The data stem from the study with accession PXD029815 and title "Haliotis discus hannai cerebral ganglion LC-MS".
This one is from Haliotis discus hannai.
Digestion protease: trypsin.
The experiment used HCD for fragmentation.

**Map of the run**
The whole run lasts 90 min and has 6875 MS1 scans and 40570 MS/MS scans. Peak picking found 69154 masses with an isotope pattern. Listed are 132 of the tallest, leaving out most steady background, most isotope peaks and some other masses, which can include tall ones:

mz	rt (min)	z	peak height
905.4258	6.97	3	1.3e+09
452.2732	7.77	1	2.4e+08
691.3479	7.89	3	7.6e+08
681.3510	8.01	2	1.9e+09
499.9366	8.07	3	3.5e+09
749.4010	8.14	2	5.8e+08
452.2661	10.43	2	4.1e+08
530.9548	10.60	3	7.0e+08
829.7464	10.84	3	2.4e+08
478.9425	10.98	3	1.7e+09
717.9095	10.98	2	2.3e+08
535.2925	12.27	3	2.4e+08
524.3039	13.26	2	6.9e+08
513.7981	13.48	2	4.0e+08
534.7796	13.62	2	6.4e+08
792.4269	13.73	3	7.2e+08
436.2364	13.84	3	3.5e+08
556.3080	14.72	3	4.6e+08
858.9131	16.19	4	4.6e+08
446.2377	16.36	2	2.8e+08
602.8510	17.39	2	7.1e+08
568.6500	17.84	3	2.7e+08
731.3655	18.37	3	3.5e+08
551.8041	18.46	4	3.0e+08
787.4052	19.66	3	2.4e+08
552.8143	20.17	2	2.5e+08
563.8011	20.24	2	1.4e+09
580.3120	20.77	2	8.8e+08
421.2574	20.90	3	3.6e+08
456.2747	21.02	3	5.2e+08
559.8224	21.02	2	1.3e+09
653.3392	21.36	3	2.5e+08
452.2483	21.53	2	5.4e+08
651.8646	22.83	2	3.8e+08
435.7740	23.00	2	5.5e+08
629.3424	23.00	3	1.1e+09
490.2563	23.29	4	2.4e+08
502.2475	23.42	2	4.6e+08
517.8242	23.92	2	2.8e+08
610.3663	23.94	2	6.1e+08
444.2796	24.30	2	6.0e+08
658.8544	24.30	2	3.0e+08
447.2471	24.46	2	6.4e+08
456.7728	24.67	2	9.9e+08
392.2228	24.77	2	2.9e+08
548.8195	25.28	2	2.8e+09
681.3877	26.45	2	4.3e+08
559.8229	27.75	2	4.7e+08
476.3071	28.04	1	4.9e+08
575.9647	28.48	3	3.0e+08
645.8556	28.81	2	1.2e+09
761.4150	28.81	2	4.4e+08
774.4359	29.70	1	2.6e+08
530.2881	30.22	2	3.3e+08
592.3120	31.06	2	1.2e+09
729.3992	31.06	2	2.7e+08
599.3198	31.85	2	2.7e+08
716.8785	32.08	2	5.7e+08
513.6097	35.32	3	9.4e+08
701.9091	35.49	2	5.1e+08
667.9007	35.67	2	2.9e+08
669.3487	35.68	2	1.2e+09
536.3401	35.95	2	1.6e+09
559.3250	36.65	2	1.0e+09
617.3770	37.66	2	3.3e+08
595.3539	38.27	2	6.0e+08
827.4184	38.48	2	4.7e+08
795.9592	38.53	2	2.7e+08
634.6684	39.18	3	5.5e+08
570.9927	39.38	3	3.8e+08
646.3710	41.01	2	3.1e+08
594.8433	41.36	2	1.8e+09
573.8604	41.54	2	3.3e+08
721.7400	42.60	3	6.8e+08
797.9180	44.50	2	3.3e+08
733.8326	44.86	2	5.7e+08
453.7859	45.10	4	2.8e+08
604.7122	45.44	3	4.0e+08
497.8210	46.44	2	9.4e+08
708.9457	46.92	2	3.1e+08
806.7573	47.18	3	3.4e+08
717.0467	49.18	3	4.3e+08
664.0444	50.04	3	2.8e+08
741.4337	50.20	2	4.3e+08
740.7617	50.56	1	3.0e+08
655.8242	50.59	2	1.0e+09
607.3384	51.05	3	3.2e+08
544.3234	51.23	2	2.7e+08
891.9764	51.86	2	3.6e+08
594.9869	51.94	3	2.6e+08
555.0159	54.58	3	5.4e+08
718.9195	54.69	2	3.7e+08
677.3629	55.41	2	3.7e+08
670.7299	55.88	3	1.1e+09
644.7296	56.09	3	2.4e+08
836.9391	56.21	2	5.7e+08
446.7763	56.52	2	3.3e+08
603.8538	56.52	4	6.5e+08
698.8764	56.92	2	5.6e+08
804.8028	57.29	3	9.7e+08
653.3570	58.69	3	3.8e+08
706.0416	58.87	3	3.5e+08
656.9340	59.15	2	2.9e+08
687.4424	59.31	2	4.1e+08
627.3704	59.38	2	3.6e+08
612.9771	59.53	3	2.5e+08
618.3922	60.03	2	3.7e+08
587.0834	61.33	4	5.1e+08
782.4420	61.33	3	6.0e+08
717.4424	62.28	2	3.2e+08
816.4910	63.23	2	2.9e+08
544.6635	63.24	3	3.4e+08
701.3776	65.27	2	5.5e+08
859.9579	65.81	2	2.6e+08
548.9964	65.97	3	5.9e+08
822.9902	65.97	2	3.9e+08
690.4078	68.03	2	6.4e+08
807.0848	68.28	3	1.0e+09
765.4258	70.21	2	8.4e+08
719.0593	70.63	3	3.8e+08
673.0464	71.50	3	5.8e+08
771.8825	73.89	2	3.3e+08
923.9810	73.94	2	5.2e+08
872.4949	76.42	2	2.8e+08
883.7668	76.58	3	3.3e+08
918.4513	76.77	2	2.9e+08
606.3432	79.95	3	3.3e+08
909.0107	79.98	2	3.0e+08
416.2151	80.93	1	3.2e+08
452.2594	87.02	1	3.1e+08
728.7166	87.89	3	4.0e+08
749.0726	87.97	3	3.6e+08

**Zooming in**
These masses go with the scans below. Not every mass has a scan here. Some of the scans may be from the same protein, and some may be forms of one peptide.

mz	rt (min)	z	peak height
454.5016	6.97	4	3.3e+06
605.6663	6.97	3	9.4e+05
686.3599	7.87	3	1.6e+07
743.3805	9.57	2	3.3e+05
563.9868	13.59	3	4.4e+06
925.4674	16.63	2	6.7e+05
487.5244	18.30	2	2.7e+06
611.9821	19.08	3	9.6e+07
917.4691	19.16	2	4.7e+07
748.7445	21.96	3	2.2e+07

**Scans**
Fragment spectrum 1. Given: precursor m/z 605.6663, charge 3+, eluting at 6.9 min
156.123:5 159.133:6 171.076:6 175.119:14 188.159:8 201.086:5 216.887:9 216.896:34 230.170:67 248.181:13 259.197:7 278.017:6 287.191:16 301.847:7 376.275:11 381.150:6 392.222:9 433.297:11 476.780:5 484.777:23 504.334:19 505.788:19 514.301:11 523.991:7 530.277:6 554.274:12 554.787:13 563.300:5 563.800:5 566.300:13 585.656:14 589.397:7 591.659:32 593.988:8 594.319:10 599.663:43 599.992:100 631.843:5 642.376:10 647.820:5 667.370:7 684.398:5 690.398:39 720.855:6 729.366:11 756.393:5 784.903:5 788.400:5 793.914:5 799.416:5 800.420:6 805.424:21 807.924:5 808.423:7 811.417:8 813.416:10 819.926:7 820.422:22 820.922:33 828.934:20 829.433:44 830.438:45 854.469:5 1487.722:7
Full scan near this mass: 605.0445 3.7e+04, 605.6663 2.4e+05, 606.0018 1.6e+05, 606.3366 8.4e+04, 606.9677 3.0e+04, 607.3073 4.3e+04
Best candidate: [TMT6plex]-GPSGRP[Oxidation]GRDGEAGK[TMT6plex]
Confidence: moderate, 75%
Alternative assignments: other (very low, 25%)
Protein: Type I collagen (A0A3G1ZIU1, Haliotis discus), if the peptide is right
Ions assigned: 230.170 (cleaved tag), 259.197 (a1), 287.191 (b1), 376.275 (y1), 433.297 (y2), 504.334 (y3), 505.788 (b8^2), 554.787 (b9-NH3^2), 563.300 (b9^2), 563.800 (b9^2 iso1), 566.300 (y9^2), 599.663 (precursor-H2O^3), 599.992 (precursor-NH3^3), 647.820 (b11-NH3^2), 667.370 (b5-NH3), 684.398 (b5), 690.398 (y5), 756.393 (y13-NH3^2), 788.400 (y6-NH3), 805.424 (y6), 854.469 (b7)

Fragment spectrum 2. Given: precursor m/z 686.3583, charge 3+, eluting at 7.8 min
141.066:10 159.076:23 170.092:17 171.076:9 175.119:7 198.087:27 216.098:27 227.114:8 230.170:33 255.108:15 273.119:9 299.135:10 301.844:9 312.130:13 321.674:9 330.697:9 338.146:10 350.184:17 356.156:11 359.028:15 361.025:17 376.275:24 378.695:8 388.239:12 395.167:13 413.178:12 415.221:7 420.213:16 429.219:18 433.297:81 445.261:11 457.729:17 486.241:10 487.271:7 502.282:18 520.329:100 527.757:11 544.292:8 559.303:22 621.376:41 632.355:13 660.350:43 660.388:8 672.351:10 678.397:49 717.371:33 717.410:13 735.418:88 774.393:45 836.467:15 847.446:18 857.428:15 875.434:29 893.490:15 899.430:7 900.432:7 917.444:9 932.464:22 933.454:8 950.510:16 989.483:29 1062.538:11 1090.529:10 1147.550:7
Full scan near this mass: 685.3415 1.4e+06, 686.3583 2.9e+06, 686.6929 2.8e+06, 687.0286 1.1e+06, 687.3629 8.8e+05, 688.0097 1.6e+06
Best candidate: [TMT6plex]-GEAGQQGVAGAPGSAGQTGAR via the M+1 peak
Confidence: low, 60%
Alternative assignments: other (low, 40%)
Protein: Type I collagen (A0A3G1ZIU1, Haliotis discus), if the peptide is right
Ions assigned: 175.119 (y1), 230.170 (cleaved tag), 388.239 (a2), 487.271 (b3), 544.292 (b4), 672.351 (b5), 857.428 (b7)

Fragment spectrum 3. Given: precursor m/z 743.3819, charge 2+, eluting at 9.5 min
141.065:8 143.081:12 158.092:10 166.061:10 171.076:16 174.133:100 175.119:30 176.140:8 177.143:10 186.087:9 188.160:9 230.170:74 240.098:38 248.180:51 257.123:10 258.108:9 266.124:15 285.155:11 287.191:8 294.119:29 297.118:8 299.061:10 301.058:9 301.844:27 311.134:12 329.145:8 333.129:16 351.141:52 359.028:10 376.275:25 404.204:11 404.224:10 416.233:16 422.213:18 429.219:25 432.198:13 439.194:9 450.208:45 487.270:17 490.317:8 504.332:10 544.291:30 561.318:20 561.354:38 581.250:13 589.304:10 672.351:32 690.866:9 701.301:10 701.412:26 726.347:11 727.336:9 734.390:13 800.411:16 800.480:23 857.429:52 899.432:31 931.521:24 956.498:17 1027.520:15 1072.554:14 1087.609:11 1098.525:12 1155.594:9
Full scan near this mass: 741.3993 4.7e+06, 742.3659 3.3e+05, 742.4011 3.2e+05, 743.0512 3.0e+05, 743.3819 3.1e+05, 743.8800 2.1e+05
Best candidate: [TMT6plex]-GEAGQQGVAGAPGSA
Confidence: very high, 99%
Protein: Type I collagen (A0A3G1ZIU1, Haliotis discus)
Ions assigned: 230.170 (cleaved tag), 287.191 (b1), 416.233 (b2), 487.270 (b3), 544.291 (b4), 672.351 (b5), 800.411 (b6), 857.429 (b7), 956.498 (b8), 1155.594 (b11)

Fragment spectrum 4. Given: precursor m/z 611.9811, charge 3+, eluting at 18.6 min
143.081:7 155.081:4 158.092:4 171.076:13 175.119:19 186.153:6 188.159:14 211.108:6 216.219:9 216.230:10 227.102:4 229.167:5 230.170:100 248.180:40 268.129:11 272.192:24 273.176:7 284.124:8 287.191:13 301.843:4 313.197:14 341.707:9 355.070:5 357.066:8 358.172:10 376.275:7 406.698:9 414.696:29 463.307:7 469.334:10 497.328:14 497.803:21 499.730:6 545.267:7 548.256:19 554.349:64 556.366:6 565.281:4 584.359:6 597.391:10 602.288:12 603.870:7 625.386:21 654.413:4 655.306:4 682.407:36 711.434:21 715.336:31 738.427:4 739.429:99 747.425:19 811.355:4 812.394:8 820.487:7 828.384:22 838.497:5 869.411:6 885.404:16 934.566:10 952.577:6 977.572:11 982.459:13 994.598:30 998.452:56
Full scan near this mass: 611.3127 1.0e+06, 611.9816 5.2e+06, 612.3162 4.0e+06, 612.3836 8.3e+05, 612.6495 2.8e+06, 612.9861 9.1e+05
Best candidate: [TMT6plex]-GPLGAGGPP[Oxidation]GP[Oxidation]P[Oxidation]GPSGER
Confidence: moderate, 75%
Alternative assignments: other (very low, 25%)
Protein: Type I collagen (A0A3G1ZIU1, Haliotis discus), if the peptide is right
Ions assigned: 143.081 (internal-P[Oxidation]G-CO), 155.081 (internal-GP), 158.092 (y1-NH3), 171.076 (internal-P[Oxidation]G), 175.119 (y1), 211.108 (internal-PP[Oxidation]), 227.102 (internal-P[Oxidation]P[Oxidation]), 230.170 (cleaved tag), 268.129 (internal-GPP[Oxidation]), 284.124 (internal-P[Oxidation]GP[Oxidation]), 287.191 (b1), 358.172 (y7^2), 414.696 (y8^2), 469.334 (a3), 497.328 (b3), 499.730 (y10^2), 545.267 (y5), 548.256 (y11^2), 554.349 (b4), 597.391 (a5), 602.288 (y6), 625.386 (b5), 654.413 (a6), 682.407 (b6), 711.434 (a7), 715.336 (y7), 739.429 (b7), 811.355 (y8-NH3), 828.384 (y8), 885.404 (y9), 998.452 (y10)

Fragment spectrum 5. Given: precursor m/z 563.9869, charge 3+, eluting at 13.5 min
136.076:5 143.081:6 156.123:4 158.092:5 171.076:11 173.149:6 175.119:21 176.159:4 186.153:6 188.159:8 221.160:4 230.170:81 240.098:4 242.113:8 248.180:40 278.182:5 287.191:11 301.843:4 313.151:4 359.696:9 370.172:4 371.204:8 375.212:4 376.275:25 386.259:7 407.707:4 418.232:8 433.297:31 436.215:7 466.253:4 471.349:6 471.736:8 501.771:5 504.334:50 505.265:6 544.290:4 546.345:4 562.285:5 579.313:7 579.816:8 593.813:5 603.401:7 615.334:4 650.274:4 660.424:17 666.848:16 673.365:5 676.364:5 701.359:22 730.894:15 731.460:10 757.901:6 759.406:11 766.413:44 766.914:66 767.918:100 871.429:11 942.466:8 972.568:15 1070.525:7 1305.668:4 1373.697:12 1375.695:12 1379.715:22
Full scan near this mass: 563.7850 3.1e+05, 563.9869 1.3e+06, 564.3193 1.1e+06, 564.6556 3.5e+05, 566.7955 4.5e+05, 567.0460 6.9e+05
Best candidate: [TMT6plex]-GMSGRP[Oxidation]GAAGVAGK[TMT6plex]
Confidence: very high, 99%
Protein: Type I collagen (A0A3G1ZIU1, Haliotis discus)
Ions assigned: 230.170 (cleaved tag), 242.113 (internal-P[Oxidation]GA), 287.191 (b1), 313.151 (internal-P[Oxidation]GAA), 359.696 (b5^2), 370.172 (internal-P[Oxidation]GAAG), 376.275 (y1), 407.707 (b6-NH3^2), 418.232 (b2), 433.297 (y2), 436.215 (b7-NH3^2), 471.736 (b8-NH3^2), 504.334 (y3), 505.265 (b3), 562.285 (b4), 593.813 (b11^2), 603.401 (y4), 660.424 (y5), 701.359 (b5-NH3), 731.460 (y6), 871.429 (b7-NH3), 942.466 (b8-NH3), 972.568 (y9), 1070.525 (b10-NH3)

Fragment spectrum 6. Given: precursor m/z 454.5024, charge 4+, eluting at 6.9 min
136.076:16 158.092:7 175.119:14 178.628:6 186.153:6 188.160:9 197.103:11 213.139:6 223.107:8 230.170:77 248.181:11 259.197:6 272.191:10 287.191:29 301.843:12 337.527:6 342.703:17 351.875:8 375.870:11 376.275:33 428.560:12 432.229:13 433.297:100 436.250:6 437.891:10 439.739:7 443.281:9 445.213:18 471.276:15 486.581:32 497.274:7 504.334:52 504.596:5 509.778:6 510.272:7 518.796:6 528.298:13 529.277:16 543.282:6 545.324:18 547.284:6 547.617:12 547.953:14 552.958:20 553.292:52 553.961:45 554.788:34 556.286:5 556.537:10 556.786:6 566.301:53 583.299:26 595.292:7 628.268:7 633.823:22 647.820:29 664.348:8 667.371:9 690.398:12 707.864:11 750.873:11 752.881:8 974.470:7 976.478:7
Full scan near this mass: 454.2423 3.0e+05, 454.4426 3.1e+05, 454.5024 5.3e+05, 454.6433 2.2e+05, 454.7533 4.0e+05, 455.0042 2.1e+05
Best candidate: [TMT6plex]-GPSGRP[Oxidation]GRDGEAGK[TMT6plex]
Confidence: high, 85%
Alternative assignments: other (very low, 15%)
Protein: Type I collagen (A0A3G1ZIU1, Haliotis discus)
Ions assigned: 230.170 (cleaved tag), 259.197 (a1), 287.191 (b1), 337.527 (b8^3), 342.703 (b5^2), 375.870 (b9^3), 376.275 (y1), 433.297 (y2), 437.891 (b11^3), 443.281 (a3), 471.276 (b3), 497.274 (b8-NH3^2), 504.334 (y3), 509.778 (y8^2), 510.272 (y13^3), 528.298 (b4), 554.788 (b9-NH3^2), 566.301 (y9^2), 583.299 (b10-NH3^2), 628.268 (internal-P[Oxidation]GRDGE), 647.820 (b11-NH3^2), 664.348 (y11-NH3^2), 667.371 (b5-NH3), 690.398 (y5), 707.864 (y12-NH3^2)

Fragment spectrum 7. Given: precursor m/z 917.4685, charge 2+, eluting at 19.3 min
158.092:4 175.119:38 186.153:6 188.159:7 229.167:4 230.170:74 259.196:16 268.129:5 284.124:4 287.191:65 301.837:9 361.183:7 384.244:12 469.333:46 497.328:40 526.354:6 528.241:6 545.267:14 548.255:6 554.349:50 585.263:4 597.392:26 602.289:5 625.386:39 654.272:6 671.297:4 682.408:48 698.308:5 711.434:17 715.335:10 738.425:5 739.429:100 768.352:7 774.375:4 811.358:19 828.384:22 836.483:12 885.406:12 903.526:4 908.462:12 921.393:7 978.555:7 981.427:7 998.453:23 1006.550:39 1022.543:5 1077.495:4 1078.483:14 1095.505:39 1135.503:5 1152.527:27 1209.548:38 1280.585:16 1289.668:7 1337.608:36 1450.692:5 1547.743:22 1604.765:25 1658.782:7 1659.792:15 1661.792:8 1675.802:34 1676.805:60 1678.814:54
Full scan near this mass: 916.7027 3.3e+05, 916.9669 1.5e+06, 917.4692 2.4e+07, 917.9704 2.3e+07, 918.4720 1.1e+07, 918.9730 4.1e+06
Best candidate: [TMT6plex]-GPLGAGGPP[Oxidation]GP[Oxidation]P[Oxidation]GPSGER
Confidence: high, 90%
Protein: Type I collagen (A0A3G1ZIU1, Haliotis discus)
Ions assigned: 158.092 (y1-NH3), 175.119 (y1), 230.170 (cleaved tag), 259.196 (a1), 268.129 (internal-GPP[Oxidation]), 284.124 (internal-P[Oxidation]GP[Oxidation]), 287.191 (b1), 361.183 (y3), 384.244 (b2), 469.333 (a3), 497.328 (b3), 526.354 (a4), 528.241 (y5-NH3), 545.267 (y5), 548.255 (y11^2), 554.349 (b4), 585.263 (y6-NH3), 597.392 (a5), 602.289 (y6), 625.386 (b5), 682.408 (b6), 698.308 (y7-NH3), 711.434 (a7), 715.335 (y7), 739.429 (b7), 774.375 (y17^2), 811.358 (y8-NH3), 828.384 (y8), 836.483 (b8), 885.406 (y9), 908.462 (precursor-H2O^2), 978.555 (a10), 981.427 (y10-NH3), 998.453 (y10), 1006.550 (b10), 1077.495 (y11-H2O), 1078.483 (y11-NH3), 1095.505 (y11), 1135.503 (y12-NH3), 1152.527 (y12), 1209.548 (y13), 1280.585 (y14), 1289.668 (b13), 1337.608 (y15), 1450.692 (y16), 1547.743 (y17)

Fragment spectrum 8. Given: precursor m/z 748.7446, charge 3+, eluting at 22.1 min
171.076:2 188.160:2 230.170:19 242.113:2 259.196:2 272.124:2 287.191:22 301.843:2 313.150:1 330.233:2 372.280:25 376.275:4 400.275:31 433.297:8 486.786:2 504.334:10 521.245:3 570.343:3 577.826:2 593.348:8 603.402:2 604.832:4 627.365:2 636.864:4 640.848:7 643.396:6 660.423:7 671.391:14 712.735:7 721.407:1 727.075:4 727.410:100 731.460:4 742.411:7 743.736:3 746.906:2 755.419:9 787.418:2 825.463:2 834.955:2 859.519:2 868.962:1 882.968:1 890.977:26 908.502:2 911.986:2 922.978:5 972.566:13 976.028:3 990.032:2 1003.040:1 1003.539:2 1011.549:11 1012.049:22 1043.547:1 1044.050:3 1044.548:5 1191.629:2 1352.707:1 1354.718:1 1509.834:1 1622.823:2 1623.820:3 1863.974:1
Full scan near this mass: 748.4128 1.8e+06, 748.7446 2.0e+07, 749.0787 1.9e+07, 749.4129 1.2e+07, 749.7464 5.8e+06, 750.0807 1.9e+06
Against scan 5, the neutral mass is about 554.27 Da heavier. Shared peaks include scan 5's b1, y1, y2, y3, y4, y5, y6 and y9.
Best candidate: [TMT6plex]-GLP[Oxidation]GTPGM[Oxidation]SGRP[Oxidation]GAAGVAGK[TMT6plex]
Confidence: low, 50%
Alternative assignments: [TMT6plex]-GLP[Oxidation]GTP[Oxidation]GMSGRP[Oxidation]GAAGVAGK[TMT6plex] (very low, 25%); other (very low, 25%)
Protein: Type I collagen (A0A3G1ZIU1, Haliotis discus), if the peptide is right
Ions assigned (first sequence): 230.170 (cleaved tag), 242.113 (internal-P[Oxidation]GA), 259.196 (a1), 272.124 (internal-P[Oxidation]GT), 287.191 (b1), 313.150 (internal-GTPG), 372.280 (a2), 376.275 (y1), 400.275 (b2), 433.297 (y2), 486.786 (y9^2), 504.334 (y3), 570.343 (b4), 593.348 (y11^2), 603.402 (y4), 636.864 (y12^2), 643.396 (y5-NH3), 660.423 (y5), 671.391 (b5), 727.410 (precursor-CH4SO^3), 731.460 (y6), 755.419 (y15-CH4SO^2), 787.418 (y15^2), 825.463 (b7), 859.519 (y8), 890.977 (y18-CH4SO^2), 908.502 (b8-CH4SO), 922.978 (y18^2), 972.566 (y9), 1509.834 (y15-CH4SO), 1623.820 (b16-H2O)

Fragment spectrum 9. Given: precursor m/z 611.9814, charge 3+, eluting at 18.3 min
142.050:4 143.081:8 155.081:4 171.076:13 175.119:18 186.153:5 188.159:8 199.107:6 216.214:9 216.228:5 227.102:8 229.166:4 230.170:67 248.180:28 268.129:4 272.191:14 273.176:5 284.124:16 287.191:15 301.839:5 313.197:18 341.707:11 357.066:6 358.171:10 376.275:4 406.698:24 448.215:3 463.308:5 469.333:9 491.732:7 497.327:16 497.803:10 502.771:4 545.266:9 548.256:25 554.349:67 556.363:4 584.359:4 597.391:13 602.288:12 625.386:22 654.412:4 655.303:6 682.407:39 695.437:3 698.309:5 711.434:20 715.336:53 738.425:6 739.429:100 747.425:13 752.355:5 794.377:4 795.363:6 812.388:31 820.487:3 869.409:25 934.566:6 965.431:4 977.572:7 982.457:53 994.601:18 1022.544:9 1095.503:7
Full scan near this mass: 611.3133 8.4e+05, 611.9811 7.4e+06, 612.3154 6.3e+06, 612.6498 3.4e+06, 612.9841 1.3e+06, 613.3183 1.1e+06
The same neutral mass as scan 7, at another charge. A modification may sit on another residue here, which would move the fragments between the two sites. The peaks in common include scan 7's b6, b7, y1, y5, y6, y7, y11 and y11^2.
Best candidate: [TMT6plex]-GPLGAGGP[Oxidation]P[Oxidation]GPP[Oxidation]GPSGER
Confidence: high, 90%
Protein: Type I collagen (A0A3G1ZIU1, Haliotis discus)
Ions assigned: 143.081 (internal-GP[Oxidation]-CO), 155.081 (internal-GP), 171.076 (internal-GP[Oxidation]), 175.119 (y1), 199.107 (internal-P[Oxidation]P[Oxidation]-CO), 227.102 (internal-P[Oxidation]P[Oxidation]), 230.170 (cleaved tag), 268.129 (internal-P[Oxidation]GP), 284.124 (internal-GP[Oxidation]P[Oxidation]), 287.191 (b1), 358.171 (y7^2), 406.698 (y8^2), 448.215 (y4), 469.333 (a3), 491.732 (y10^2), 497.327 (b3), 545.266 (y5), 548.256 (y11^2), 554.349 (b4), 597.391 (a5), 602.288 (y6), 625.386 (b5), 654.412 (a6), 682.407 (b6), 698.309 (y7-NH3), 711.434 (a7), 715.336 (y7), 739.429 (b7), 794.377 (y8-H2O), 795.363 (y8-NH3), 812.388 (y8), 869.409 (y9), 965.431 (y10-NH3), 982.457 (y10), 1022.544 (b10), 1095.503 (y11)

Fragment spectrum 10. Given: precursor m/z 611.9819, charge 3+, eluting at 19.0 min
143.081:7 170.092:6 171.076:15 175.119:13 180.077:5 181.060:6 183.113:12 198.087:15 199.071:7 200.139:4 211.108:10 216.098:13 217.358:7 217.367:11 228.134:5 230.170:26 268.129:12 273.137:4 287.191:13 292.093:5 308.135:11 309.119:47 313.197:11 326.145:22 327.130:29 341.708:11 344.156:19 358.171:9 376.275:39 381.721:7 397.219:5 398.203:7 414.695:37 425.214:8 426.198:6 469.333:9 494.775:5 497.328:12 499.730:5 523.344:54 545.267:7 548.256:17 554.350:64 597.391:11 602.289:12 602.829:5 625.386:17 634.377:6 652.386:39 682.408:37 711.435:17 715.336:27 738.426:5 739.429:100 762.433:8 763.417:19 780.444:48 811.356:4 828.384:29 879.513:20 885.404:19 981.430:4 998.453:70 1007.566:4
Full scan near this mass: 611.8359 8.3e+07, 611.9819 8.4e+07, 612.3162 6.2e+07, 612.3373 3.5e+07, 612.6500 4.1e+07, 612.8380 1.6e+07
Same neutral mass as scan 7, in a different charge state and at about the same time. Recurring here: scan 7's y1, y5, y6, y7, y8, y9, y10 and y11^2.
Best candidate: [TMT6plex]-GPLGAGGPP[Oxidation]GP[Oxidation]P[Oxidation]GPSGER
Confidence: high, 90%
Protein: Type I collagen (A0A3G1ZIU1, Haliotis discus)
Ions assigned: 143.081 (internal-P[Oxidation]G-CO), 171.076 (internal-P[Oxidation]G), 175.119 (y1), 183.113 (internal-PP[Oxidation]-CO), 211.108 (internal-PP[Oxidation]), 216.098 (y4-NH3^2), 230.170 (cleaved tag), 268.129 (internal-GPP[Oxidation]), 273.137 (y5^2), 287.191 (b1), 344.156 (y3-NH3), 358.171 (y7^2), 414.695 (y8^2), 469.333 (a3), 497.328 (b3), 499.730 (y10^2), 545.267 (y5), 548.256 (y11^2), 554.350 (b4), 597.391 (a5), 602.289 (y6), 625.386 (b5), 682.408 (b6), 711.435 (a7), 715.336 (y7), 739.429 (b7), 811.356 (y8-NH3), 828.384 (y8), 885.404 (y9), 981.430 (y10-NH3), 998.453 (y10)

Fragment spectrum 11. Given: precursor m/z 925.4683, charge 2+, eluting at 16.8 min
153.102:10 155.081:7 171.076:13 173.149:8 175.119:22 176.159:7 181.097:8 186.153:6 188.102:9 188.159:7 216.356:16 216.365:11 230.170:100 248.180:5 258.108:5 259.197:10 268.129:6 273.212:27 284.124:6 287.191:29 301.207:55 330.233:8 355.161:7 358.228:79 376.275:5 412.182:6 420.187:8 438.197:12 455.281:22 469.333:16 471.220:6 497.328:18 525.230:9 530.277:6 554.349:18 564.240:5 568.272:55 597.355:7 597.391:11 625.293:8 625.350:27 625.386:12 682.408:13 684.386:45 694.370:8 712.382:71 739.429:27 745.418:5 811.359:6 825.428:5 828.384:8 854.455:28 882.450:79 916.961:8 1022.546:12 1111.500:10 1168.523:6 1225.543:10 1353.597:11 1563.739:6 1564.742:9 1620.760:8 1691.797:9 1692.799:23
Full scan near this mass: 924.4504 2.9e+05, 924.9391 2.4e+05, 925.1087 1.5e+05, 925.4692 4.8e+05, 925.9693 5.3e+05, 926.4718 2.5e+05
Best candidate: [TMT6plex]-GPLGAGGP[Oxidation]P[Oxidation]GP[Oxidation]P[Oxidation]GPSGER
Confidence: very low, 20%
Alternative assignments: [TMT6plex]-GPLGAGGP[Oxidation]P[Oxidation]GPP[Oxidation]GP[Oxidation]SGER (very low, 20%); other (low, 60%)
Protein: Type I collagen (A0A3G1ZIU1, Haliotis discus), if the peptide is right
Ions assigned (first sequence): 175.119 (y1), 230.170 (cleaved tag), 259.197 (a1), 268.129 (internal-P[Oxidation]GP), 284.124 (internal-GP[Oxidation]P[Oxidation]), 287.191 (b1), 355.161 (internal-P[Oxidation]GPS), 412.182 (internal-P[Oxidation]GPSG), 469.333 (a3), 497.328 (b3), 525.230 (internal-P[Oxidation]P[Oxidation]GPSG), 554.349 (b4), 597.391 (a5), 625.386 (b5), 682.408 (b6), 739.429 (b7), 811.359 (y8-NH3), 828.384 (y8), 1022.546 (b10), 1111.500 (y11), 1168.523 (y12), 1225.543 (y13), 1353.597 (y15), 1563.739 (y17), 1564.742 (y17 iso1)

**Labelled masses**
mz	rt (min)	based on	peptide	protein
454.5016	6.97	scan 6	[TMT6plex]-GPSGRP[Oxidation]GRDGEAGK[TMT6plex]	Type I collagen (A0A3G1ZIU1)
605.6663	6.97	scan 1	[TMT6plex]-GPSGRP[Oxidation]GRDGEAGK[TMT6plex] (uncertain)	Type I collagen (A0A3G1ZIU1), if the peptide is right
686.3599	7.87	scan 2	[TMT6plex]-GEAGQQGVAGAPGSAGQTGAR via the M+1 peak (uncertain)	Type I collagen (A0A3G1ZIU1), if the peptide is right
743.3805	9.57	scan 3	[TMT6plex]-GEAGQQGVAGAPGSA	Type I collagen (A0A3G1ZIU1)
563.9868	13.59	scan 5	[TMT6plex]-GMSGRP[Oxidation]GAAGVAGK[TMT6plex]	Type I collagen (A0A3G1ZIU1)
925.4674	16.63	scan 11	[TMT6plex]-GPLGAGGP[Oxidation]P[Oxidation]GP[Oxidation]P[Oxidation]GPSGER (only a guess)	Type I collagen (A0A3G1ZIU1), if the peptide is right
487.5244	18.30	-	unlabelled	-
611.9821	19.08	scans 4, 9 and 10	[TMT6plex]-GPLGAGGP[Oxidation]P[Oxidation]GPP[Oxidation]GPSGER	Type I collagen (A0A3G1ZIU1)
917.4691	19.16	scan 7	[TMT6plex]-GPLGAGGPP[Oxidation]GP[Oxidation]P[Oxidation]GPSGER	Type I collagen (A0A3G1ZIU1)
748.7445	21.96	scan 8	[TMT6plex]-GLP[Oxidation]GTPGM[Oxidation]SGRP[Oxidation]GAAGVAGK[TMT6plex] (uncertain)	Type I collagen (A0A3G1ZIU1), if the peptide is right

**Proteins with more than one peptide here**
- Scans 3, 5, 6, 7, 9 and 10: 4 peptides of Type I collagen (A0A3G1ZIU1, Haliotis discus). These scans cover residues 205-218, 406-423, 430-443 and 454-468 of its 1378 residues. Scans 1, 2, 4, 8 and 11 may belong here too.